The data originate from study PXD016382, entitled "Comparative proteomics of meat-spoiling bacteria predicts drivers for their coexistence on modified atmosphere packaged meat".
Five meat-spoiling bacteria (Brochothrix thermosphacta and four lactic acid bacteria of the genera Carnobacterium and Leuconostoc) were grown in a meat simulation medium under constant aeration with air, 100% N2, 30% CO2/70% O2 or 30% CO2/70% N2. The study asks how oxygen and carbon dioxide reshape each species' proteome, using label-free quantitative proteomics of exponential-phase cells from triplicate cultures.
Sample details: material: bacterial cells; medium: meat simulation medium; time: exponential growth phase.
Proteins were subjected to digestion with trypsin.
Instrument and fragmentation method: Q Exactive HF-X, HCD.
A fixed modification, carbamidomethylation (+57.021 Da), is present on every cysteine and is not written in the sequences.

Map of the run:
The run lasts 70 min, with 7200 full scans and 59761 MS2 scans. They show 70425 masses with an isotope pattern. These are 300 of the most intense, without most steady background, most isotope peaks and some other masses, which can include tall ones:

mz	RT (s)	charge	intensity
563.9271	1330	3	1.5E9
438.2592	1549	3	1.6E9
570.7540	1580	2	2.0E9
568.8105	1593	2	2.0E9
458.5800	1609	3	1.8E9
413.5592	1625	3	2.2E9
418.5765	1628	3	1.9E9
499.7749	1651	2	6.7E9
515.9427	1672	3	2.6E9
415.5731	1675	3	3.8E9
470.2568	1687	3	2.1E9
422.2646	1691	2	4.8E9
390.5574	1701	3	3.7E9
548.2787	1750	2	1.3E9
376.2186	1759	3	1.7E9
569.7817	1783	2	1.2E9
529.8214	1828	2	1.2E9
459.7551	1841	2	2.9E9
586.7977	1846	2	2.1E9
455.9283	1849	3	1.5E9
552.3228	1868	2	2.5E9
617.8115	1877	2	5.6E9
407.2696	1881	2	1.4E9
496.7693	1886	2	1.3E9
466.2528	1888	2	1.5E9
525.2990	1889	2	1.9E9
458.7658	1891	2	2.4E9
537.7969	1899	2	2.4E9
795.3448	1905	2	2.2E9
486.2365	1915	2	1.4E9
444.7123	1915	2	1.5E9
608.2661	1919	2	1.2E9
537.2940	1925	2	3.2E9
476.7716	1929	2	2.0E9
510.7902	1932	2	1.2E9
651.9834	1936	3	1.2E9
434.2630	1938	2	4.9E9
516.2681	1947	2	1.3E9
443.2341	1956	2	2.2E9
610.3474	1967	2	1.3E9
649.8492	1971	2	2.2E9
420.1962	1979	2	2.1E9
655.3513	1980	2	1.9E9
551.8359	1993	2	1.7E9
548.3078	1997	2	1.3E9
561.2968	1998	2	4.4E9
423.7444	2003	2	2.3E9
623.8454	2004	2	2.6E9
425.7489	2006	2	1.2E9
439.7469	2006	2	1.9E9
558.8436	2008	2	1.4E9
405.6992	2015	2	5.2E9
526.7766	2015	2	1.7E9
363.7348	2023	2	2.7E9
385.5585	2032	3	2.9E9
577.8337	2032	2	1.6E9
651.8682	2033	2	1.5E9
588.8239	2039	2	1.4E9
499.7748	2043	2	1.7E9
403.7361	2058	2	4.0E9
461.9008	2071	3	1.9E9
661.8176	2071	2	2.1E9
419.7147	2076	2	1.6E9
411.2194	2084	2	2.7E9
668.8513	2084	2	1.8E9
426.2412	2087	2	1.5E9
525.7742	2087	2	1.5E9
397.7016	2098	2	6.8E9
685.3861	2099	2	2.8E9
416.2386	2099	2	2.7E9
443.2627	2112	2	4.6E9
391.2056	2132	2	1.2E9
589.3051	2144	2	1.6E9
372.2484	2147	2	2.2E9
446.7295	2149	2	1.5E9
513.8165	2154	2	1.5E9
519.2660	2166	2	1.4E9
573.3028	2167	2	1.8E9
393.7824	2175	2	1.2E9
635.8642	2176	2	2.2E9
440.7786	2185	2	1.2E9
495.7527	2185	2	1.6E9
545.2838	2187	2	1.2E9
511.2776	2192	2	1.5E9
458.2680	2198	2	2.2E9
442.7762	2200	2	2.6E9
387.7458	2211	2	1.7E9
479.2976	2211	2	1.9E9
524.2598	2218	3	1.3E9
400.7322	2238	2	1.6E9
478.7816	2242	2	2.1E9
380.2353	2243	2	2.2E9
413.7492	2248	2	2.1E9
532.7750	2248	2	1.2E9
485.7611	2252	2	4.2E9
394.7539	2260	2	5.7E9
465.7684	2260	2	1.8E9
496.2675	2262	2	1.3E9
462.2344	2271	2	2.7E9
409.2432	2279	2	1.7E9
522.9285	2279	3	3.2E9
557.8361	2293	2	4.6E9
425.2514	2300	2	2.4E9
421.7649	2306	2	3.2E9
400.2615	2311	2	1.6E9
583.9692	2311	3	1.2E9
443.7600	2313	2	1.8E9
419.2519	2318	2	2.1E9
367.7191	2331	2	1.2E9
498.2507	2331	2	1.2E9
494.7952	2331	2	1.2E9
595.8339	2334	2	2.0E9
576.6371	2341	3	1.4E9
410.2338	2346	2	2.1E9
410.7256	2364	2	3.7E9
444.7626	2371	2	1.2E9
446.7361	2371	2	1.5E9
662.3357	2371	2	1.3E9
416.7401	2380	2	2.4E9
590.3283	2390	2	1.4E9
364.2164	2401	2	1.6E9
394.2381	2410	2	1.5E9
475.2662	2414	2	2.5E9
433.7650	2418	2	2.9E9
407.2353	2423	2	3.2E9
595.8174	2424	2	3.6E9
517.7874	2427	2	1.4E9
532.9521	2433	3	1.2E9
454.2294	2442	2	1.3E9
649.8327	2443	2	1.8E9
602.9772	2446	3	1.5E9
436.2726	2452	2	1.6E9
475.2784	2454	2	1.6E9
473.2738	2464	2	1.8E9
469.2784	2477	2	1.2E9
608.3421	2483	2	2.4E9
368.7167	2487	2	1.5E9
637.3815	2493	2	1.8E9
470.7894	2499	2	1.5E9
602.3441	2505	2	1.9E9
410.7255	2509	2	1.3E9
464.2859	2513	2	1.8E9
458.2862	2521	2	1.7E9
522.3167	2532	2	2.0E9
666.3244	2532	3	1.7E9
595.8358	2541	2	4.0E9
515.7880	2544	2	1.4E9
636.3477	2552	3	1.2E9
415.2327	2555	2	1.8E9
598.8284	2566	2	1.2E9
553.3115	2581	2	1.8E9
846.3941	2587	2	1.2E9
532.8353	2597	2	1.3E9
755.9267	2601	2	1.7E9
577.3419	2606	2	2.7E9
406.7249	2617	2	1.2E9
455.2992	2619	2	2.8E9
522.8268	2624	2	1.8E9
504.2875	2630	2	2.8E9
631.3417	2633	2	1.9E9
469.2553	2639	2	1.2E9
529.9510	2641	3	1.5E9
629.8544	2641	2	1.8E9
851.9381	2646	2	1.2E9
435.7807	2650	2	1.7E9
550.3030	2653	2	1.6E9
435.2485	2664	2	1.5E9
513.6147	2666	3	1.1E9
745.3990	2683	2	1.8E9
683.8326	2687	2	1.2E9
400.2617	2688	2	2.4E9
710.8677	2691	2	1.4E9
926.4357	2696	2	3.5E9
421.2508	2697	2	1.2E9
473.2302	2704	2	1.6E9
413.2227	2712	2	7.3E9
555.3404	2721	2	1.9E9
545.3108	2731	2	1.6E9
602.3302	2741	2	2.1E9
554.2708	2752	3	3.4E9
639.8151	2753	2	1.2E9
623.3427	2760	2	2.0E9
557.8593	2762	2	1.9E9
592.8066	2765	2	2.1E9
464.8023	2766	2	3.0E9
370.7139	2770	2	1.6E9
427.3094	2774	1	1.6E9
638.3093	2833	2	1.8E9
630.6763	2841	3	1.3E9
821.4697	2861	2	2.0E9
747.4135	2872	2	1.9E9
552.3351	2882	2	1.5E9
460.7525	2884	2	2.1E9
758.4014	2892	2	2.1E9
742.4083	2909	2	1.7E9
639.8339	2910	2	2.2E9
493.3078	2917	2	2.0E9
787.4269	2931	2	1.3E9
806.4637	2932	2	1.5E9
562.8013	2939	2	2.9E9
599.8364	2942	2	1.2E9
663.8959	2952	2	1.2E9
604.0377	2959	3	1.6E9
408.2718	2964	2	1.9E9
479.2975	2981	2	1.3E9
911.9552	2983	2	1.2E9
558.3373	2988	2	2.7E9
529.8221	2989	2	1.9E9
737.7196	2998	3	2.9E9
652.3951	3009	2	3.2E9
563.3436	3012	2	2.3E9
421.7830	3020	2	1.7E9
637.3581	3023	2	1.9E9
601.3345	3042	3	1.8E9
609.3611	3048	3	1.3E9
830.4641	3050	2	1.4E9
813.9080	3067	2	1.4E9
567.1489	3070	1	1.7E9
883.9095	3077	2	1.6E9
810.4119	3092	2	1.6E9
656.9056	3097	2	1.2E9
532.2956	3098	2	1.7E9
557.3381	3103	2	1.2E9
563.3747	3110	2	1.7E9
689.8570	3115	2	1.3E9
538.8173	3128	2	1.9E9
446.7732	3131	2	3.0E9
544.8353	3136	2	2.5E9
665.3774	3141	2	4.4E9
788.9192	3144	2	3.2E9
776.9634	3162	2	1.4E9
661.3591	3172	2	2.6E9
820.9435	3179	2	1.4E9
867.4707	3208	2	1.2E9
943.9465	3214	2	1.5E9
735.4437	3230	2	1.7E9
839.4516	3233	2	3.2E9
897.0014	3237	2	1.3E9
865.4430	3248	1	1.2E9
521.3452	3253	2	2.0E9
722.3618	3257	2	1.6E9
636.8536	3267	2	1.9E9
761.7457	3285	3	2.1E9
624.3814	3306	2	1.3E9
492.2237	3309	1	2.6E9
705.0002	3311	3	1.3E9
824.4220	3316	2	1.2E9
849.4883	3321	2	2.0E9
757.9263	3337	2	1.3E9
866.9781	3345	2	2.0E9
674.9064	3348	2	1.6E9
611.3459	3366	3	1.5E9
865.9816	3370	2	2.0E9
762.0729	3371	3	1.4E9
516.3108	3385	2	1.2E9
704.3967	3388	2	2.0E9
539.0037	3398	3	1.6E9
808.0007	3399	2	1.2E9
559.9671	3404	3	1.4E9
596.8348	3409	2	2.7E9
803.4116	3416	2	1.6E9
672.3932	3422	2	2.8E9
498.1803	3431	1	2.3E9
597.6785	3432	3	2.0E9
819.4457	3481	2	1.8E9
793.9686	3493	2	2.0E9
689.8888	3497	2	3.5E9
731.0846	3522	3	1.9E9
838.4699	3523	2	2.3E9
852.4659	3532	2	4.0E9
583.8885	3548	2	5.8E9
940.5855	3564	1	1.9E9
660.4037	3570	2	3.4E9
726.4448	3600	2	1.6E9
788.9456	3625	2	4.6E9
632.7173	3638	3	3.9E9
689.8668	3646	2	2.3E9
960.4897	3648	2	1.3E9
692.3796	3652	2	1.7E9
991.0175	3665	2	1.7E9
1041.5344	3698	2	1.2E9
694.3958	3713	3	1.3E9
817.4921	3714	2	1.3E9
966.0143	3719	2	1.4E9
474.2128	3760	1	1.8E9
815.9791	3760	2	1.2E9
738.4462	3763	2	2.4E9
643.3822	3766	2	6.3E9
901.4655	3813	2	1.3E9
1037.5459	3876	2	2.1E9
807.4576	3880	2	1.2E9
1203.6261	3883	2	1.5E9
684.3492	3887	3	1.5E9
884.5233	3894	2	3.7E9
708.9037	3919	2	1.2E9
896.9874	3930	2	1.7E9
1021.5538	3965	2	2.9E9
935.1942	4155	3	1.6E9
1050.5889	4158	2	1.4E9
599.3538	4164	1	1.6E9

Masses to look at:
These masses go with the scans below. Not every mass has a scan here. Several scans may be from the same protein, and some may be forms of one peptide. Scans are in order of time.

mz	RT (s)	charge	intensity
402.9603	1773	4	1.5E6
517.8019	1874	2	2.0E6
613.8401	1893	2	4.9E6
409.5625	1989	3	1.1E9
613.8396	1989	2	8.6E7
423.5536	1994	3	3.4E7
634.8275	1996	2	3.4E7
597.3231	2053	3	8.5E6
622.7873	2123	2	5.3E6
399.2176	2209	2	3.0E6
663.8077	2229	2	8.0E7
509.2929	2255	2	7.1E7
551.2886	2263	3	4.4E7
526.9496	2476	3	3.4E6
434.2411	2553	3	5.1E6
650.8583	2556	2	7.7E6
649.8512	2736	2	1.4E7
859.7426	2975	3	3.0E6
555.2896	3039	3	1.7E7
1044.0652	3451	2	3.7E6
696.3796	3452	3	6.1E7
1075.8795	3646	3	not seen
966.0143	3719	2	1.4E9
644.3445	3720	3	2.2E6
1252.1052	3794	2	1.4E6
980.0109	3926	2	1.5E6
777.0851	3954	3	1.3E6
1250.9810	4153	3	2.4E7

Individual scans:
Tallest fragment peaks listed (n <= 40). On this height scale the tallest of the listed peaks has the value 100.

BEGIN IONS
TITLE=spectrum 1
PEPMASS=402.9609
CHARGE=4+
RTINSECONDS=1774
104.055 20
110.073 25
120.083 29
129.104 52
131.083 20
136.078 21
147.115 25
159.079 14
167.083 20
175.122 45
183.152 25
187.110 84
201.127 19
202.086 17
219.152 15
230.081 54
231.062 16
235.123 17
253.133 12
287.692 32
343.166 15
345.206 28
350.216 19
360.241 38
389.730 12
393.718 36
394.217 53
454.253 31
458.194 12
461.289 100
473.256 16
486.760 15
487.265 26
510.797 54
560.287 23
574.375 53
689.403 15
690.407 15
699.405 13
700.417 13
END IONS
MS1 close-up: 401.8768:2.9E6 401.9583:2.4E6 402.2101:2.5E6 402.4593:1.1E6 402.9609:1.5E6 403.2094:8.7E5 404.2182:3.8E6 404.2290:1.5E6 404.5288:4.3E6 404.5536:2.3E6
Assignments: 175.122 (y1 +R), 389.730 (y6²⁺), 454.253 (y7²⁺ +E), 510.797 (y8²⁺ +L), 159.079 (b2 +SA), 458.194 (b5 +SDP), 131.083 (a2), 104.055 (M immonium), 110.073 (H immonium)
Proposed sequence: SASDPMLENRPVHR [good, 90%]
From: ATP synthase gamma chain (atpG, A0A1D2LG36)

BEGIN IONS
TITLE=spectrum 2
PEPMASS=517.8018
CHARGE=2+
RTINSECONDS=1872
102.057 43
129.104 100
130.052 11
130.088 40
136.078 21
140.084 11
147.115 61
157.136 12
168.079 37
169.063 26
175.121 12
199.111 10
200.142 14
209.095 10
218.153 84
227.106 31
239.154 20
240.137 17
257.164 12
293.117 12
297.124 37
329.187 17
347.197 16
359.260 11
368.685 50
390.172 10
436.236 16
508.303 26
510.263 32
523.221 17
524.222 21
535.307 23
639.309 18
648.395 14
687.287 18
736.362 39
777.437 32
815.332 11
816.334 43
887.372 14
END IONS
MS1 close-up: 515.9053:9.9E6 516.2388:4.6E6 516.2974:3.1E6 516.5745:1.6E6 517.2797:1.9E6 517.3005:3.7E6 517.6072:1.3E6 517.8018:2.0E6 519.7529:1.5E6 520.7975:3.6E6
Assignments: 175.121 (y1 +R), 436.236 (y3 +FN), 535.307 (y4 +V), 648.395 (y5 +I), 777.437 (y6 +E), 257.164 (b2 +QK), 239.154 (b2-H2O), 240.137 (b2-NH3), 102.057 (E immonium)
Proposed sequence: QKEIVFNR isolated at M+1 [good, 90%]
From: isochorismate synthase (BTBSAS_240019, A0A2X0QK95)

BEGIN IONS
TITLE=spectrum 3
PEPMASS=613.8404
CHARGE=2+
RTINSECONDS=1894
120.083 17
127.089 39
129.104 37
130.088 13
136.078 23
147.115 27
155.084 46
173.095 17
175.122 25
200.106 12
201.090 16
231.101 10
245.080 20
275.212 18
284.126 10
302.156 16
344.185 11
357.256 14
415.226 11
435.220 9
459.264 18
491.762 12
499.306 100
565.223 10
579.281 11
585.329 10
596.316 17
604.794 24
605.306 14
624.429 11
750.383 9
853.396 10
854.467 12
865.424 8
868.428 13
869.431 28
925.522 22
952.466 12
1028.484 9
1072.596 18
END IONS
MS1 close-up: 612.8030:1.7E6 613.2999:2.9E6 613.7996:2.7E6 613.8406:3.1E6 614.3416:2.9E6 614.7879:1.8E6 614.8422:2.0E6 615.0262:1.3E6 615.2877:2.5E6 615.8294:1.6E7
Assignments: 147.115 (y1 +K), 275.212 (y2 +K), 624.429 (y5 +HLV), 925.522 (y8 +ADD), 1072.596 (y9 +F), 585.329 (y10²⁺ +P), 155.084 (b2 +GP), 302.156 (b3 +F), 853.396 (b8), 952.466 (b9 +V), 129.104 (y1-H2O), 130.088 (y1-NH3), 357.256 (y3-NH3), 127.089 (a2), 120.083 (F immonium)
Proposed sequence: GPFADDHLVKK [firm, 99%]
From: Small ribosomal subunit protein uS19 (rpsS, A0A1D2LH67)

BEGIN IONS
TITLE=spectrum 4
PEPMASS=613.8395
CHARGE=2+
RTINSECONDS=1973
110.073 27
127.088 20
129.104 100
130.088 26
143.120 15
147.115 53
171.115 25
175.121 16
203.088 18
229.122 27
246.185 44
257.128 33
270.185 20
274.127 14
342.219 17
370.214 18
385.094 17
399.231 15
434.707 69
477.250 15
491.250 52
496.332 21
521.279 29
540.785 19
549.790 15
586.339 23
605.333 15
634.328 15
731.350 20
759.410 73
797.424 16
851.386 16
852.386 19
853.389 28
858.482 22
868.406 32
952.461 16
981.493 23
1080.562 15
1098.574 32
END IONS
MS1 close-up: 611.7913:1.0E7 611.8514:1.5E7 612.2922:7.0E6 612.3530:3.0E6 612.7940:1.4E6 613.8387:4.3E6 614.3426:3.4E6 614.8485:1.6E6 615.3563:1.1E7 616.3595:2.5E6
Assignments: 147.115 (y1 +K), 246.185 (y2 +V), 496.332 (y4 +HL), 797.424 (y7 +ADD), 521.279 (y9²⁺ +PF), 1098.574 (y10 +G), 549.790 (y10²⁺), 731.350 (b7), 868.406 (b8 +H), 434.707 (b8²⁺), 981.493 (b9 +L), 491.250 (b9²⁺), 1080.562 (b10 +V), 540.785 (b10²⁺), 129.104 (y1-H2O), 130.088 (y1-NH3), 851.386 (b8-NH3), 110.073 (H immonium)
Proposed sequence: KGPFADDHLVK [firm, 99%]
From: Small ribosomal subunit protein uS19 (rpsS, A0A1D2LH67)

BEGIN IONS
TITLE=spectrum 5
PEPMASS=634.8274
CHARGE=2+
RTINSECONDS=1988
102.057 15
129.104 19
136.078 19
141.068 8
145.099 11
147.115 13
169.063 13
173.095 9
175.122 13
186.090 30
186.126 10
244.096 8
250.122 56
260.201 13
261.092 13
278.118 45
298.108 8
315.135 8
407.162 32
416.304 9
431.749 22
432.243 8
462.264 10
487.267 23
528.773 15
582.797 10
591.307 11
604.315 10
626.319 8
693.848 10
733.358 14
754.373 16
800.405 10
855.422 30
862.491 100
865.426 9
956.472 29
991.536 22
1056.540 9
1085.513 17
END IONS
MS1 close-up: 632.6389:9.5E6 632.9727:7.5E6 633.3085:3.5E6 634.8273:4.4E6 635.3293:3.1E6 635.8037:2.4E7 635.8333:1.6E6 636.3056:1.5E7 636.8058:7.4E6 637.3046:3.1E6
Assignments: 175.122 (y1 +R), 416.304 (y3 +KI), 862.491 (y7), 431.749 (y7²⁺), 991.536 (y8 +E), 278.118 (b2 +NY), 407.162 (b3 +E), 487.267 (y8-H2O²⁺), 261.092 (b2-NH3), 250.122 (a2), 626.319 (precursor-NH3²⁺), 102.057 (E immonium), 136.078 (Y immonium)
Proposed sequence: NYEPYADKIR [good, 90%]
From: ATP synthase gamma chain (atpG, A0A1D2LG36)
Apparently also in the isolation window: ANETTYESDLK, 2+, precursor 635.80. Ions: 147.115 (y1), 186.090 (b2), 260.201 (y2), 315.135 (b3), 462.264 (y4), 591.307 (y5), 754.373 (y6), 855.422 (y7), 956.472 (y8), 1085.513 (y9)

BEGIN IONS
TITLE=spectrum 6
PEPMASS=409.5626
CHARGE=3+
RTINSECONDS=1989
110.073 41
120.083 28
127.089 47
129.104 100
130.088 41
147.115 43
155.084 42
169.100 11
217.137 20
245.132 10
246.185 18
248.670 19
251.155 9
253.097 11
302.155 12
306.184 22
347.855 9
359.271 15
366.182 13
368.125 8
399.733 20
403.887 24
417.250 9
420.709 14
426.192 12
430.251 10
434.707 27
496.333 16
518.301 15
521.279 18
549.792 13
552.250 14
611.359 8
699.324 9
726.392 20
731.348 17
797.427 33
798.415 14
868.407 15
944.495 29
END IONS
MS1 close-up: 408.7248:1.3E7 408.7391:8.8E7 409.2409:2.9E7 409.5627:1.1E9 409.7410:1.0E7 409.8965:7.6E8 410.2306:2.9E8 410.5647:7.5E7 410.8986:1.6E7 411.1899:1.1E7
The same neutral mass as scan 4, in a different charge state and at about the same time. Recurring here: scan 4's b8, b8²⁺, y1, y2, y4, y7, y9²⁺ and y10²⁺.
Assignments: 147.115 (y1 +K), 246.185 (y2 +V), 359.271 (y3 +L), 496.333 (y4 +H), 248.670 (y4²⁺), 611.359 (y5 +D), 306.184 (y5²⁺), 726.392 (y6 +D), 797.427 (y7 +A), 944.495 (y8 +F), 521.279 (y9²⁺ +P), 347.855 (y9³⁺), 549.792 (y10²⁺ +G), 430.251 (b4), 731.348 (b7 +ADD), 868.407 (b8 +H), 434.707 (b8²⁺), 129.104 (y1-H2O), 130.088 (y1-NH3), 169.100 (b2-NH3), 426.192 (b8-NH3²⁺), 403.887 (precursor-NH3³⁺), 127.089 (GP-CO internal), 155.084 (GP internal), 217.137 (PF-CO internal), 245.132 (PF internal), 251.155 (HL internal), 253.097 (DH internal), 302.155 (GPF internal), 366.182 (DHL internal), 368.125 (DDH internal), 110.073 (H immonium), 120.083 (F immonium)
Proposed sequence: KGPFADDHLVK [firm, 99%]
From: Small ribosomal subunit protein uS19 (rpsS, A0A1D2LH67)

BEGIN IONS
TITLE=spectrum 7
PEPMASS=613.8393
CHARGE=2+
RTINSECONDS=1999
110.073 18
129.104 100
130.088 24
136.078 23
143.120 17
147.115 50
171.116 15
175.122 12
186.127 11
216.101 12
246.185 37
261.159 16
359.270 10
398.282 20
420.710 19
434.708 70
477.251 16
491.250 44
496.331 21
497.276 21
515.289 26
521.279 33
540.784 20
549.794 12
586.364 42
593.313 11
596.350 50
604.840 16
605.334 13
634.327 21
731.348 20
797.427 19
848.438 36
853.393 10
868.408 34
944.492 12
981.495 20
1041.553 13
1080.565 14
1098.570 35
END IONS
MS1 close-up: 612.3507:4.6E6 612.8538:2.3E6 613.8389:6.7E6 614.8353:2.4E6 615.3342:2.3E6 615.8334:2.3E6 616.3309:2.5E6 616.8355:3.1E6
The same precursor as scan 4 and at about the same time. The peaks in common include that scan's b10²⁺, y1, y2, y4, y7, y9²⁺, y10 and y10²⁺.
Assignments: 147.115 (y1 +K), 246.185 (y2 +V), 359.270 (y3 +L), 496.331 (y4 +H), 797.427 (y7 +ADD), 944.492 (y8 +F), 1041.553 (y9 +P), 521.279 (y9²⁺), 1098.570 (y10 +G), 549.794 (y10²⁺), 186.127 (b2 +KG), 731.348 (b7), 868.408 (b8 +H), 434.708 (b8²⁺), 981.495 (b9 +L), 491.250 (b9²⁺), 1080.565 (b10 +V), 540.784 (b10²⁺), 129.104 (y1-H2O), 130.088 (y1-NH3), 604.840 (precursor-H2O²⁺), 110.073 (H immonium)
Proposed sequence: KGPFADDHLVK [firm, 99%]
From: Small ribosomal subunit protein uS19 (rpsS, A0A1D2LH67)

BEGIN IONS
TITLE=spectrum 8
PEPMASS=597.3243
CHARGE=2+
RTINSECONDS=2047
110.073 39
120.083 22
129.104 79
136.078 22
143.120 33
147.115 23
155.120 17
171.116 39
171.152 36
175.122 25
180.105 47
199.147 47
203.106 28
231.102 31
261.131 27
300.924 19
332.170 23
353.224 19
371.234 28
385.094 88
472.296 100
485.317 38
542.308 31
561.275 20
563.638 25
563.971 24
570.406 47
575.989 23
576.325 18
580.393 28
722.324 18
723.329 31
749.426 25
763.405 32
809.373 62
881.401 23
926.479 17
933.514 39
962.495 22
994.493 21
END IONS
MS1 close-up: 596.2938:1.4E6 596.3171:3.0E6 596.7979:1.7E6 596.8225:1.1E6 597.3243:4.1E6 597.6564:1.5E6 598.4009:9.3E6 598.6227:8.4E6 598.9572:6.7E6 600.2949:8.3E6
Assignments: no assignments
Proposed sequence: unassigned

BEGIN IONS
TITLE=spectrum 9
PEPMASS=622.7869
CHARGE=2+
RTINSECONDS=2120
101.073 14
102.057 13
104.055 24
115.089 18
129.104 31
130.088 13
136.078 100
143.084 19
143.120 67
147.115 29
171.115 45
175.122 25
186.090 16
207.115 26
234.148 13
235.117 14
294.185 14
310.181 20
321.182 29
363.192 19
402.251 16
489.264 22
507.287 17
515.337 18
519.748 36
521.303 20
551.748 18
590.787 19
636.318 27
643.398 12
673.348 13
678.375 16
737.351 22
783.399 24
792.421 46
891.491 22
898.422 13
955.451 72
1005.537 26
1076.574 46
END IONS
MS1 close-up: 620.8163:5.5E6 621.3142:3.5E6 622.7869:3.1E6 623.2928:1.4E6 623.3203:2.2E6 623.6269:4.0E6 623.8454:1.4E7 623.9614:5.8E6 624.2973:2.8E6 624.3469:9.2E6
Assignments: 147.115 (y1 +K), 234.148 (y2 +S), 321.182 (y3 +S), 521.303 (y5 +SL), 783.399 (y7 +FD), 898.422 (y8 +D), 955.451 (y9 +G), 551.748 (y10²⁺ +M[+15.9949]), 143.084 (b2 +AA), 129.104 (y1-H2O), 130.088 (y1-NH3), 519.748 (y10-CH4SO²⁺), 115.089 (a2), 590.787 (precursor-CH4SO²⁺), 104.055 (M immonium)
Proposed sequence: AAM[+15.9949]GDFDSLSSK [firm, 99%]
From: Thiamine diphosphokinase (thiN, A0A2X0QB13)

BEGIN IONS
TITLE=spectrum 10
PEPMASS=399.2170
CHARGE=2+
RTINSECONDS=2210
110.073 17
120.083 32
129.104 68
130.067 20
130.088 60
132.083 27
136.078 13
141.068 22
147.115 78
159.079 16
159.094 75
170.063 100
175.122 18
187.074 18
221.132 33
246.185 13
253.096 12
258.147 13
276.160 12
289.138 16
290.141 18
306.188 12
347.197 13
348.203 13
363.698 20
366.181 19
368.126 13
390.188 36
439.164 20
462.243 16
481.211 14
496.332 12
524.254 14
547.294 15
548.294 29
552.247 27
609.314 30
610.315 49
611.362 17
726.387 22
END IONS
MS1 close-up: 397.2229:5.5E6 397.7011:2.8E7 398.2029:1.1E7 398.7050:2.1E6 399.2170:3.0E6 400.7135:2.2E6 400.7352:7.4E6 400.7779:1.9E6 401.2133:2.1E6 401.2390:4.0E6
Against scan 7, this peptide measures about 429.24 Da lighter. Recurring here: that scan's y1, y2 and y4. Moved by the same mass: scan 7's b8 to 439.164 (b4 here), b9 to 552.247 (b5 here).
Assignments: 147.115 (y1 +K), 246.185 (y2 +V), 496.332 (y4 +HL), 611.362 (y5 +D), 726.387 (y6 +D), 363.698 (y6²⁺), 187.074 (b2 +AD), 439.164 (b4 +DH), 552.247 (b5 +L), 129.104 (y1-H2O), 130.088 (y1-NH3), 159.079 (a2), 524.254 (a5), 366.181 (DHL internal), 368.126 (DDH internal), 481.211 (DDHL internal), 110.073 (H immonium)
Proposed sequence: ADDHLVK [firm, 99%]
From: Small ribosomal subunit protein uS19 (rpsS, A0A1D2LH67)

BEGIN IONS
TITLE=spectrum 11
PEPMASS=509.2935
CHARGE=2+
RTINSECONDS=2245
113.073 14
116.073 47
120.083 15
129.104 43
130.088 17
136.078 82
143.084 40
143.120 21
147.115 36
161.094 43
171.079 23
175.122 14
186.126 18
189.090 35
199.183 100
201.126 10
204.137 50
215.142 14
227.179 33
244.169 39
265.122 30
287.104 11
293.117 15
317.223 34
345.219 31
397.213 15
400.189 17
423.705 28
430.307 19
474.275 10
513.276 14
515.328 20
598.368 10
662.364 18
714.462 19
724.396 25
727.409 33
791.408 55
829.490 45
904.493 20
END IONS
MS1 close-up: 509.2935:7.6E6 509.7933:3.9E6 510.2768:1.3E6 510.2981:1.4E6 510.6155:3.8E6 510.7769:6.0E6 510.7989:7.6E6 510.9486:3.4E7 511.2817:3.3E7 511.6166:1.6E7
Assignments: 147.115 (y1 +K), 244.169 (y2 +P), 345.219 (y3 +T), 515.328 (y5 +GI), 662.364 (y6 +M[+15.9949]), 791.408 (y7 +E), 904.493 (y8 +L), 227.179 (b2 +LL), 129.104 (y1-H2O), 130.088 (y1-NH3), 598.368 (y6-CH4SO), 727.409 (y7-CH4SO), 199.183 (a2)
Proposed sequence: LLEM[+15.9949]GITPK [firm, 99%]
From: Thiamine diphosphokinase (thiN, A0A2X0QB13)

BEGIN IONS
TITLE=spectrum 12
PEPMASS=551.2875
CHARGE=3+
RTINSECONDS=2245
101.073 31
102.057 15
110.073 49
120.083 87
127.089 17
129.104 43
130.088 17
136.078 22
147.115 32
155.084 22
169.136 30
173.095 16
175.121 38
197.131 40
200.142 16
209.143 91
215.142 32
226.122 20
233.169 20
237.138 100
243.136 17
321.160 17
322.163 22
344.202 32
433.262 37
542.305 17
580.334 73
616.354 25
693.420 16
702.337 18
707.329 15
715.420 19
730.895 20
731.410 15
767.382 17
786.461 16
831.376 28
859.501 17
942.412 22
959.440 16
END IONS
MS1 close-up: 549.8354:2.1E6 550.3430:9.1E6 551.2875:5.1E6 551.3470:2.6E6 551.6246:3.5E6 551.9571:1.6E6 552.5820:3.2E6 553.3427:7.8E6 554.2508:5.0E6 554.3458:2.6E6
Assignments: 147.115 (y1 +K), 702.337 (y6), 831.376 (y7 +E), 959.440 (y8 +Q), 237.138 (b2 +HV), 433.262 (b4 +PV), 580.334 (b5 +F), 693.420 (b6 +I), 129.104 (y1-H2O), 130.088 (y1-NH3), 767.382 (y7-CH4SO), 942.412 (y8-NH3), 209.143 (a2), 169.136 (VP-CO internal), 197.131 (VP internal), 344.202 (PVF internal), 101.073 (Q immonium), 102.057 (E immonium), 110.073 (H immonium), 120.083 (F immonium)
Proposed sequence: HVPVFIQEDM[+15.9949]VGHK [firm, 99%]
From: Small ribosomal subunit protein uS19 (rpsS, A0A1D2LH67)

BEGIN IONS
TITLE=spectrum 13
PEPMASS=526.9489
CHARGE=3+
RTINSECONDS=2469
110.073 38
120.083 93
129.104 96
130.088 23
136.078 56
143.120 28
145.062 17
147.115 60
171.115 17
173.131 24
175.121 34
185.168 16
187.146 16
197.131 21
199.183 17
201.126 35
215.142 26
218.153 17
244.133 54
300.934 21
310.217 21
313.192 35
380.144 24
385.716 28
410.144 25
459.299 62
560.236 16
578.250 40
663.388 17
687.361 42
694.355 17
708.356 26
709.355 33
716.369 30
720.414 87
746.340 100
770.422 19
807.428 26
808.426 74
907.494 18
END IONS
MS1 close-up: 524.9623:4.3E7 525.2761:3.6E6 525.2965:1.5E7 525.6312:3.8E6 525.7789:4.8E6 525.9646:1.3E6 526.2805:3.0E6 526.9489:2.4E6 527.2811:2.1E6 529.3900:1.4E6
Assignments: 147.115 (y1 +K), 459.299 (y4 +PSK), 663.388 (y6 +GF), 720.414 (y7 +G), 380.144 (b3 +[-17.0265]-QMH), 578.250 (b5 +PT), 746.340 (b7 +PA), 129.104 (y1-H2O), 130.088 (y1-NH3), 560.236 (b5-H2O), 708.356 (b14-NH3²⁺), 143.120 (LG-CO internal), 171.115 (LG internal), 313.192 (PSK internal), 110.073 (H immonium), 120.083 (F immonium)
Proposed sequence: [-17.0265]-QMHPTPALGGFPSKK [firm, 99%]
From: isochorismate synthase (BTBSAS_240019, A0A2X0QK95)

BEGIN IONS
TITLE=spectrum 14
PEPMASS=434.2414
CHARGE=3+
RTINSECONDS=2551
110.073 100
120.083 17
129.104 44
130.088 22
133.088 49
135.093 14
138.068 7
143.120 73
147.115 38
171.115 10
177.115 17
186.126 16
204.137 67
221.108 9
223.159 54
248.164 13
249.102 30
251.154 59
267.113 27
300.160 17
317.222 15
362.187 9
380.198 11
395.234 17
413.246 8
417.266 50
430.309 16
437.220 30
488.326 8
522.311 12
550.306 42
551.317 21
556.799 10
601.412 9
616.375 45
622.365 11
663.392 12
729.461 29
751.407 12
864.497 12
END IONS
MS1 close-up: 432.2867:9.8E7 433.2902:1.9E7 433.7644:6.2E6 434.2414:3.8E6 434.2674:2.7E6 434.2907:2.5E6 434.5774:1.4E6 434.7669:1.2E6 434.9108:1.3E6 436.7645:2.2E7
Assignments: 147.115 (y1 +K), 248.164 (y2 +T), 395.234 (y3 +F), 622.365 (y6 +AGV), 751.407 (y7 +E), 864.497 (y8 +I), 171.115 (b2 +GI), 300.160 (b3 +E), 437.220 (b4 +H), 550.306 (b5 +I), 129.104 (y1-H2O), 130.088 (y1-NH3), 556.799 (y10-H2O²⁺), 143.120 (a2), 522.311 (a5), 249.102 (EH-H2O internal), 267.113 (EH internal), 362.187 (IEH-H2O internal), 380.198 (IEH internal), 110.073 (H immonium), 120.083 (F immonium)
Proposed sequence: GIEHIEAGVFTK [firm, 99%]
From: isochorismate synthase (BTBSAS_240019, A0A2X0QK95)
Apparently also in the isolation window: HLADLLGK, 2+, precursor 433.76. Ions: 204.137 (y2), 251.154 (b2), 317.222 (y3), 430.309 (y4), 616.375 (y6), 663.392 (b6), 729.461 (y7)

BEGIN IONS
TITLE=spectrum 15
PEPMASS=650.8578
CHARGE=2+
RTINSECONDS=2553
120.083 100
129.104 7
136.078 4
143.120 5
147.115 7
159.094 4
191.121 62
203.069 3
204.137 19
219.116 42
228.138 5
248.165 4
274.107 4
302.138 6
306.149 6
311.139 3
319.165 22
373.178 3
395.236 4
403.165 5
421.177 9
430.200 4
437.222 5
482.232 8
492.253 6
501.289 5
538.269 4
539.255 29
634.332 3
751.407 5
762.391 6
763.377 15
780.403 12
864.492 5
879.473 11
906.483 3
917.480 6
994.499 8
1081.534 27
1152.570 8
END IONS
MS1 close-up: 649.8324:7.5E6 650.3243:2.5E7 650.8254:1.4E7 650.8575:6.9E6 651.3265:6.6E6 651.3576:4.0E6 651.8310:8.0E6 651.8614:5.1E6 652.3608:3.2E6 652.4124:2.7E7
The same neutral mass as scan 14, at another charge and at about the same time. The peaks in common include that scan's b4, y1, y2, y3, y7 and y8.
Assignments: 147.115 (y1 +K), 248.165 (y2 +T), 395.236 (y3 +F), 751.407 (y7), 864.492 (y8 +I), 501.289 (y9²⁺ +H), 437.222 (b4), 906.483 (b9), 129.104 (y1-H2O), 143.120 (a2), 228.138 (AGV internal), 120.083 (F immonium)
Proposed sequence: GIEHIEAGVFTK [good, 90%]
From: isochorismate synthase (BTBSAS_240019, A0A2X0QK95)

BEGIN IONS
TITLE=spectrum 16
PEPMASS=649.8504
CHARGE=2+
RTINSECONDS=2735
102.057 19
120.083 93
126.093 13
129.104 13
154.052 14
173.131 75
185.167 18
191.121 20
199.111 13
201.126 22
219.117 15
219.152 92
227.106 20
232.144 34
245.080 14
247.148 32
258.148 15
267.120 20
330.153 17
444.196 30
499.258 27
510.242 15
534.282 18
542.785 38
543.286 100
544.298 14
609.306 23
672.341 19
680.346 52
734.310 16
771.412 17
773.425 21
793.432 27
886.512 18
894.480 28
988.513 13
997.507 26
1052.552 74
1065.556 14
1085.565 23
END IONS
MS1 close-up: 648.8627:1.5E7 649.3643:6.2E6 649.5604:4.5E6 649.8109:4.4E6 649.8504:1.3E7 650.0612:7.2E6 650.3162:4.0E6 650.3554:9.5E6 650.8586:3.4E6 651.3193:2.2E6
Assignments: 232.144 (y2 +GR), 510.242 (y4 +YD), 609.306 (y5 +V), 680.346 (y6 +A), 793.432 (y7 +I), 894.480 (y8 +T), 1052.552 (y10 +GT), 247.148 (b2 +FV), 219.152 (a2), 258.148 (VGT internal), 120.083 (F immonium)
Proposed sequence: FVGTTIAVYDGR [firm, 99%]
From: Small ribosomal subunit protein uS19 (rpsS, A0A1D2LH67)

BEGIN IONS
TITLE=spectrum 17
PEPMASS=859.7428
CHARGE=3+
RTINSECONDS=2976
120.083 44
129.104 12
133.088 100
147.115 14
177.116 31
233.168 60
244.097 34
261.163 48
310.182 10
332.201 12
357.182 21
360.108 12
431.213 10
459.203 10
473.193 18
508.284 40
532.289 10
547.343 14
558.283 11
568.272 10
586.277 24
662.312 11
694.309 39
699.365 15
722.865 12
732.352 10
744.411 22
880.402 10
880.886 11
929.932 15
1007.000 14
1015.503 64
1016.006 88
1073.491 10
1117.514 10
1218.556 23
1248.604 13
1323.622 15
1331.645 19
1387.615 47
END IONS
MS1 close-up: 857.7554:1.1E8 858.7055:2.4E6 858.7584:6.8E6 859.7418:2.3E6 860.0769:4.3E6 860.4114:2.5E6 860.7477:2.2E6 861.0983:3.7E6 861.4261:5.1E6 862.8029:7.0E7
Assignments: 147.115 (y1 +K), 1387.615 (y11), 694.309 (y11²⁺), 880.402 (y15²⁺), 929.932 (y16²⁺ +V), 261.163 (b2 +LF), 332.201 (b3 +A), 129.104 (y1-H2O), 1323.622 (y11-CH4SO), 662.312 (y11-CH4SO²⁺), 233.168 (a2), 120.083 (F immonium)
Proposed sequence: LFAGCGIVADSVPENEWHETAM[+15.9949]K [tentative, 60%]
From: isochorismate synthase (BTBSAS_240019, A0A2X0QK95), if the peptide is right

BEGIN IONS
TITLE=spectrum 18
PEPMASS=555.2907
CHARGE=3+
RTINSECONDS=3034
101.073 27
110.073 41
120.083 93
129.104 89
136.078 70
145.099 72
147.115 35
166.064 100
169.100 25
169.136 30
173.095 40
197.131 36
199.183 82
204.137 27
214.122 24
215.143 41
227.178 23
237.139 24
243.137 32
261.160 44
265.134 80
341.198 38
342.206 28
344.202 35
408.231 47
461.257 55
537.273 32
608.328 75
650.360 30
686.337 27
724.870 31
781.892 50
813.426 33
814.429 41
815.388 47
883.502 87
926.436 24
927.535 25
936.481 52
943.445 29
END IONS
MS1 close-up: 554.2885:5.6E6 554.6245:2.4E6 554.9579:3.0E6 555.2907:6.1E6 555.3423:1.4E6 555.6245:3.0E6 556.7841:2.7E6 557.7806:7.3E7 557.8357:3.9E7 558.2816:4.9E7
Assignments: 147.115 (y1 +K), 341.198 (y3 +GH), 686.337 (y6 +DMV), 815.388 (y7 +E), 943.445 (y8 +Q), 166.064 (b1 +[+27.9949]-H), 265.134 (b2 +V), 461.257 (b4 +PV), 608.328 (b5 +F), 129.104 (y1-H2O), 237.139 (a2), 344.202 (PVF internal), 101.073 (Q immonium), 110.073 (H immonium), 120.083 (F immonium)
Proposed sequence: [+27.9949]-HVPVFIQEDMVGHK [good, 85%]
From: Small ribosomal subunit protein uS19 (rpsS, A0A1D2LH67)

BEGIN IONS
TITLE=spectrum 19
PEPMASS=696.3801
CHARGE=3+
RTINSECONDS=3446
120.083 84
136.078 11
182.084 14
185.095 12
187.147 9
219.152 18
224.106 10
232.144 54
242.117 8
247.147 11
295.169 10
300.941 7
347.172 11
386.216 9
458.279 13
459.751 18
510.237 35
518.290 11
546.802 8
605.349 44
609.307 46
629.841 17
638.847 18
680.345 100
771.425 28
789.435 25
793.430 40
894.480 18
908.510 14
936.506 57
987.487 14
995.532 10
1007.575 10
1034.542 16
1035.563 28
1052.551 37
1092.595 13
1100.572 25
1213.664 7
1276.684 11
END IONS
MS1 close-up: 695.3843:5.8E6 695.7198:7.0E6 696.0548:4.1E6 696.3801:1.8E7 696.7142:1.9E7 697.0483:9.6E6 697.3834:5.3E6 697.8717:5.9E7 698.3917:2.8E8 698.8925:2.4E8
Relative to scan 16, the neutral mass is about 788.43 Da heavier. The peaks in common include scan 16's y2, y4, y5, y6, y7, y8 and y10.
Assignments: 232.144 (y2 +GR), 347.172 (y3 +D), 510.237 (y4 +Y), 609.307 (y5 +V), 680.345 (y6 +A), 793.430 (y7 +I), 894.480 (y8 +T), 995.532 (y9 +T), 1052.551 (y10 +G), 458.279 (b4), 605.349 (b5 +F), 789.435 (b7 +PS), 936.506 (b8 +F), 518.290 (b9²⁺ +V), 1092.595 (b10 +G), 546.802 (b10²⁺), 1034.542 (y10-H2O), 771.425 (b7-H2O), 386.216 (b7-H2O²⁺), 459.751 (b8-H2O²⁺), 1276.684 (b12-H2O), 638.847 (b12-H2O²⁺), 908.510 (a8), 185.095 (PS internal), 219.152 (FV-CO internal), 247.147 (FV internal), 120.083 (F immonium), 136.078 (Y immonium)
Proposed sequence: RSTIFPSFVGTTIAVYDGR [firm, 99%]
From: Small ribosomal subunit protein uS19 (rpsS, A0A1D2LH67)

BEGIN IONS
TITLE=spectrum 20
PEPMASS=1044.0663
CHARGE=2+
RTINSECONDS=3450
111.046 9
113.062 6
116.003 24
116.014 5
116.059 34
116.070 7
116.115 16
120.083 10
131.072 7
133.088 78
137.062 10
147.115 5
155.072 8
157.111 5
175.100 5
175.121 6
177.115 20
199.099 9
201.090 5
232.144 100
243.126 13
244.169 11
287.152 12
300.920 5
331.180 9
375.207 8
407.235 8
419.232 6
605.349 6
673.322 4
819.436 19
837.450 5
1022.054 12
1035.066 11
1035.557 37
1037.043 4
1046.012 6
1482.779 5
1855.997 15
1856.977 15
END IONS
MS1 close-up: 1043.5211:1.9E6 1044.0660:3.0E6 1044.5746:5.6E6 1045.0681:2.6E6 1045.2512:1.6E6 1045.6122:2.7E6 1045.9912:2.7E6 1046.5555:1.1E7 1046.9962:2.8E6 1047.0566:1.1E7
Assignments: 175.121 (y1 +R), 232.144 (y2 +G), 1482.779 (y14), 605.349 (b5), 1855.997 (b17), 157.111 (y1-H2O), 1035.066 (precursor-H2O²⁺), 120.083 (F immonium)
Proposed sequence: RSTIFPSFVGTTIAVYDGR [tentative, 60%]
From: Small ribosomal subunit protein uS19 (rpsS, A0A1D2LH67), if the peptide is right

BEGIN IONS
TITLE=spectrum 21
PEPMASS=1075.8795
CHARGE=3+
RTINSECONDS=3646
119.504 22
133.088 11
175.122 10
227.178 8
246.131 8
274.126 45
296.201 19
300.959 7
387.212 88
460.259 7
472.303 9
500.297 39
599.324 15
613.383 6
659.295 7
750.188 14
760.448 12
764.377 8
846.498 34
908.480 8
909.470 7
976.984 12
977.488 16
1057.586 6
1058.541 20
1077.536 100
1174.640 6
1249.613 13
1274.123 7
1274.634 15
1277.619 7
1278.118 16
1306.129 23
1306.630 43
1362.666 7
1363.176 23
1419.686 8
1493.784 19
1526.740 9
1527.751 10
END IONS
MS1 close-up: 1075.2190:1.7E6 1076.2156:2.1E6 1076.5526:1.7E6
Assignments: 175.122 (y1 +R), 460.259 (y4 +GID), 908.480 (y7 +YWV), 1526.740 (y12), 976.984 (y16²⁺), 1249.613 (y21²⁺), 1278.118 (y22²⁺ +G), 1306.630 (y23²⁺ +G), 1363.176 (y24²⁺ +L), 1419.686 (y25²⁺ +L), 274.126 (b2 +IC), 387.212 (b3 +L), 500.297 (b4 +L), 613.383 (b5 +L), 1058.541 (b10), 246.131 (a2), 472.303 (a4), 977.488 (y16²⁺ M+1), 1527.751 (y12 M+1)
Proposed sequence: ICLLLGGPM[+15.9949]SN[+0.9840]VPDLTPYKDDYWVGIDR isolated at M+1 [fair, 75%] or ICLLLGGPM[+15.9949]SNVPDLTPYKDDYWVGIDR isolated at M+2 [speculative, 15%]
The 1 Da shift has two readings: isotope or deamidation.
From: Thiamine diphosphokinase (thiN, A0A2X0QB13)

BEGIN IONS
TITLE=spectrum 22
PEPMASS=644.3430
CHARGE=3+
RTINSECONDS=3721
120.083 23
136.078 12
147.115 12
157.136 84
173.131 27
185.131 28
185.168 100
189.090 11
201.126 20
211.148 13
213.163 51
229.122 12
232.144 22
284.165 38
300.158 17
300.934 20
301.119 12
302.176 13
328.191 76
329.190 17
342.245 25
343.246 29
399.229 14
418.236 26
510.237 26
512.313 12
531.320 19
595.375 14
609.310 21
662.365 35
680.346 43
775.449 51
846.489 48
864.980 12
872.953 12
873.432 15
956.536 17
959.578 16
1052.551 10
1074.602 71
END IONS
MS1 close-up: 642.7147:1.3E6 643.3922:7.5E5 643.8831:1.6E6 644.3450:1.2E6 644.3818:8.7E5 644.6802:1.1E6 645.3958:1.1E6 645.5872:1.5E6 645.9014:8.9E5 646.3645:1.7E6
Relative to scan 19, this peptide measures about 156.11 Da lighter. Shared peaks include that scan's y2, y4, y5, y6 and y10. Shifted by that mass: scan 19's b4 to 302.176 (b3 here).
Assignments: 232.144 (y2 +GR), 510.237 (y4 +YD), 609.310 (y5 +V), 680.346 (y6 +A), 1052.551 (y10), 189.090 (b2 +ST), 302.176 (b3 +I), 284.165 (b3-H2O), 120.083 (F immonium), 136.078 (Y immonium)
Proposed sequence: STIFPSFVGTTIAVYDGR [good, 90%]
From: Small ribosomal subunit protein uS19 (rpsS, A0A1D2LH67)
Apparently also in the isolation window: VLDLAIMIAEAK, 2+, precursor 643.88. Ions: 147.115 (y1), 213.163 (b2), 328.191 (b3), 418.236 (y4), 512.313 (b5), 531.320 (y5), 662.365 (y6), 775.449 (y7), 846.489 (y8), 959.578 (y9), 1074.602 (y10)

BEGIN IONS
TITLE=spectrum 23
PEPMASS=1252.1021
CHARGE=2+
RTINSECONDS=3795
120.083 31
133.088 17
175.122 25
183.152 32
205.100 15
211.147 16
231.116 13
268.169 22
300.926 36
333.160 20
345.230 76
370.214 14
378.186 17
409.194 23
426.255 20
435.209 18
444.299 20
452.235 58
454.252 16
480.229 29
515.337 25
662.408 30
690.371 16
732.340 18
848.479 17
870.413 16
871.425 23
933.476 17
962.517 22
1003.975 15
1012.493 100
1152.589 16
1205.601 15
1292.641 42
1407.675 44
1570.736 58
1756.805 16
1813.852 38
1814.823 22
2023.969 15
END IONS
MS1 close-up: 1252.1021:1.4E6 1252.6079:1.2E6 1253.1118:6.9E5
Assignments: 175.122 (y1 +R), 345.230 (y3 +GI), 444.299 (y4 +V), 515.337 (y5 +A), 662.408 (y6 +F), 848.479 (y8 +GE), 962.517 (y9 +N), 1205.601 (y11 +NE), 1292.641 (y12 +S), 1407.675 (y13 +D), 1570.736 (y14 +Y), 1756.805 (y15 +W), 1813.852 (y16 +G), 2023.969 (y18 +PI), 1012.493 (y18²⁺), 205.100 (b2 +GF), 409.194 (b4 +FG), 480.229 (b5 +A), 690.371 (b7 +PI), 933.476 (b9 +GW), 1003.975 (y18-NH3²⁺), 452.235 (a5), 183.152 (PI-CO internal), 211.147 (PI internal), 268.169 (PIG internal), 454.252 (PIGW internal), 120.083 (F immonium)
Proposed sequence: GFFGAPIGWYDSNENGEFAVGIR [firm, 99%]
From: isochorismate synthase (BTBSAS_240019, A0A2X0QK95)

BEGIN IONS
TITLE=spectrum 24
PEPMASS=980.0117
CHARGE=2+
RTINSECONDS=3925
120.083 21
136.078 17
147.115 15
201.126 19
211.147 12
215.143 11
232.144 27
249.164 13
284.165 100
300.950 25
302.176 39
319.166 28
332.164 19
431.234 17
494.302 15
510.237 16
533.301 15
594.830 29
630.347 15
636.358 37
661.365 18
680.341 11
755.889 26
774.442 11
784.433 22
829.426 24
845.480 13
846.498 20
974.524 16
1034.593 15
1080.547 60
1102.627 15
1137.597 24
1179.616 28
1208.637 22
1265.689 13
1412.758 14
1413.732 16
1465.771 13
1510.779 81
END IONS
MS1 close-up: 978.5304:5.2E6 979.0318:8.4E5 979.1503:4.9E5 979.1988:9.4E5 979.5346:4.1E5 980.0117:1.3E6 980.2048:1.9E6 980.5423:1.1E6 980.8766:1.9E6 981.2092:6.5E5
Assignments: 232.144 (y2 +GR), 510.237 (y4 +YD), 680.341 (y6 +AV), 1080.547 (y10), 1179.616 (y11 +V), 1413.732 (y13 +SF), 1510.779 (y14 +P), 755.889 (y14²⁺), 829.426 (y15²⁺ +F), 302.176 (b3 +STI), 284.165 (b3-H2O), 431.234 (b4-H2O), 215.143 (TI internal), 332.164 (FPS internal), 120.083 (F immonium), 136.078 (Y immonium)
Proposed sequence: STIFPSFVGTT[+27.9949]IAVYDGR [speculative, 20%] or STIFPSFVGT[+27.9949]TIAVYDGR [speculative, 20%]
Localization is not certain.
From: Small ribosomal subunit protein uS19 (rpsS, A0A1D2LH67), if the peptide is right

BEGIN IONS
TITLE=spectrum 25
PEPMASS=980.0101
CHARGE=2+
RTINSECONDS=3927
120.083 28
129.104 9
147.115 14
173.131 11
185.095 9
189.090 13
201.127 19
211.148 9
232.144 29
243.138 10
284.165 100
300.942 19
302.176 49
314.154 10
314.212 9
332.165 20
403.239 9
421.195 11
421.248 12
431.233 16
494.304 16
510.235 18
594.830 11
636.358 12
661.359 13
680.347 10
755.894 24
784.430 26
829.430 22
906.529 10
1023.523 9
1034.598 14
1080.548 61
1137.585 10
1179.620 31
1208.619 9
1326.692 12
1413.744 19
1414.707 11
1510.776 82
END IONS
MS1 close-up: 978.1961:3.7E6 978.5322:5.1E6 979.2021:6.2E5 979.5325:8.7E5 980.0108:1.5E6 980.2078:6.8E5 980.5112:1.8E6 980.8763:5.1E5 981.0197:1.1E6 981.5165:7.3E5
Assignments: 232.144 (y2 +GR), 510.235 (y4 +YD), 680.347 (y6 +AV), 1023.523 (y9 +TT[+27.9949]I), 1080.548 (y10 +G), 1179.620 (y11 +V), 1326.692 (y12 +F), 1510.776 (y14 +PS), 755.894 (y14²⁺), 829.430 (y15²⁺ +F), 189.090 (b2 +ST), 302.176 (b3 +I), 284.165 (b3-H2O), 431.233 (b4-H2O), 185.095 (PS internal), 243.138 (T[+27.9949]I internal), 314.154 (FPS-H2O internal), 332.165 (FPS internal), 120.083 (F immonium)
Proposed sequence: STIFPSFVGTT[+27.9949]IAVYDGR [tentative, 45%] or STIFPSFVGT[+27.9949]TIAVYDGR [tentative, 45%]
Localization is not certain.
From: Small ribosomal subunit protein uS19 (rpsS, A0A1D2LH67)

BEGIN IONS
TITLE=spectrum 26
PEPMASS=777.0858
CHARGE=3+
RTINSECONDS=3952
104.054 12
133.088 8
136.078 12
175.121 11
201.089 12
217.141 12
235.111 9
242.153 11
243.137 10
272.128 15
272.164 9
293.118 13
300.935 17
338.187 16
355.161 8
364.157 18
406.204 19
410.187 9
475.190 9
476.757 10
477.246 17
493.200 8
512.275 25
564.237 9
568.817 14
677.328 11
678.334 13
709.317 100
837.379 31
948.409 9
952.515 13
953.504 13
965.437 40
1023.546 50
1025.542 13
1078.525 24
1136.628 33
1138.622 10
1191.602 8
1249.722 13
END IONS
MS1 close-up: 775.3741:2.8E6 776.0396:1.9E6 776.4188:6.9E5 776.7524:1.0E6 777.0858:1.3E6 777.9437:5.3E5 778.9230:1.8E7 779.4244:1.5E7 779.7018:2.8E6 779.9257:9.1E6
Assignments: 175.121 (y1 +R), 709.317 (y5), 355.161 (y5²⁺), 837.379 (y6 +Q), 965.437 (y7 +Q), 1078.525 (y8 +L), 1191.602 (y9 +L), 338.187 (b3 +SLH), 476.757 (b9²⁺), 1023.546 (b10 +A), 512.275 (b10²⁺), 1136.628 (b11 +L), 568.817 (b11²⁺), 1249.722 (b12 +L), 948.409 (y7-NH3), 242.153 (LQ internal), 243.137 (EL internal), 104.054 (M immonium), 136.078 (Y immonium)
Proposed sequence: SLHIGELMAALLLQQPNCYR isolated at M+2 [good, 90%]
From: isochorismate synthase (BTBSAS_240019, A0A2X0QK95)

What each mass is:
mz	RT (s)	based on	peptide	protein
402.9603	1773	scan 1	SASDPMLENRPVHR	atpG
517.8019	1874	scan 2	QKEIVFNR isolated at M+1	isochorismate synthase (A0A2X0QK95)
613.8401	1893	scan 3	GPFADDHLVKK	rpsS
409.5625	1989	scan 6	KGPFADDHLVK	rpsS
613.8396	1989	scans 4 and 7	KGPFADDHLVK	rpsS
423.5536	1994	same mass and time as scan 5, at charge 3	NYEPYADKIR	atpG
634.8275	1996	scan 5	NYEPYADKIR	atpG
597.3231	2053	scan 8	unassigned	-
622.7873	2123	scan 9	AAM[+15.9949]GDFDSLSSK	thiN
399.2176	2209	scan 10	ADDHLVK	rpsS
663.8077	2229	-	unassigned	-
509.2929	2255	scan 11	LLEM[+15.9949]GITPK	thiN
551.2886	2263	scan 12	HVPVFIQEDM[+15.9949]VGHK	rpsS
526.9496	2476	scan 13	[-17.0265]-QMHPTPALGGFPSKK	isochorismate synthase (A0A2X0QK95)
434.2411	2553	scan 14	GIEHIEAGVFTK	isochorismate synthase (A0A2X0QK95)
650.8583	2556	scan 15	GIEHIEAGVFTK	isochorismate synthase (A0A2X0QK95)
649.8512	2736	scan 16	FVGTTIAVYDGR	rpsS
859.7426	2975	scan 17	LFAGCGIVADSVPENEWHETAM[+15.9949]K (uncertain)	isochorismate synthase (A0A2X0QK95), if the peptide is right
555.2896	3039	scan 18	[+27.9949]-HVPVFIQEDMVGHK	rpsS
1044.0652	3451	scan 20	RSTIFPSFVGTTIAVYDGR (uncertain)	rpsS, if the peptide is right
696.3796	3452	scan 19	RSTIFPSFVGTTIAVYDGR	rpsS
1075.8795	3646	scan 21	ICLLLGGPM[+15.9949]SN[+0.9840]VPDLTPYKDDYWVGIDR isolated at M+1 (uncertain)	thiN
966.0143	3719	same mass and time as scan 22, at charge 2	STIFPSFVGTTIAVYDGR	rpsS
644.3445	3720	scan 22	STIFPSFVGTTIAVYDGR	rpsS
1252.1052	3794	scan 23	GFFGAPIGWYDSNENGEFAVGIR	isochorismate synthase (A0A2X0QK95)
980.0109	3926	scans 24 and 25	STIFPSFVGTT[+27.9949]IAVYDGR (site uncertain)	rpsS
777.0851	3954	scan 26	SLHIGELMAALLLQQPNCYR isolated at M+2	isochorismate synthase (A0A2X0QK95)
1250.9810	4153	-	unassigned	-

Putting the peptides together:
- Scans 1 and 5: 2 peptides of ATP synthase gamma chain (atpG, A0A1D2LG36). These scans cover residues 41-50 and 61-74 of its 287 residues.
- Scans 2, 13, 14, 15, 23 and 26: 5 peptides of isochorismate synthase (BTBSAS_240019, A0A2X0QK95). These scans cover residues 230-241, 247-274, 390-404 and 418-440 of its 491 residues. Scan 17 may belong here too.
- Scans 3, 4, 6, 7, 10, 12, 16, 18, 19, 22 and 25: 7 peptides of Small ribosomal subunit protein uS19 (rpsS, A0A1D2LH67). These scans cover residues 7-18, 37-55 and 57-70 of its 91 residues. Scans 20 and 24 may belong here too.
- Scans 9, 11 and 21: 3 peptides of Thiamine diphosphokinase (thiN, A0A2X0QB13). These scans cover residues 3-30 and 35-55 of its 212 residues.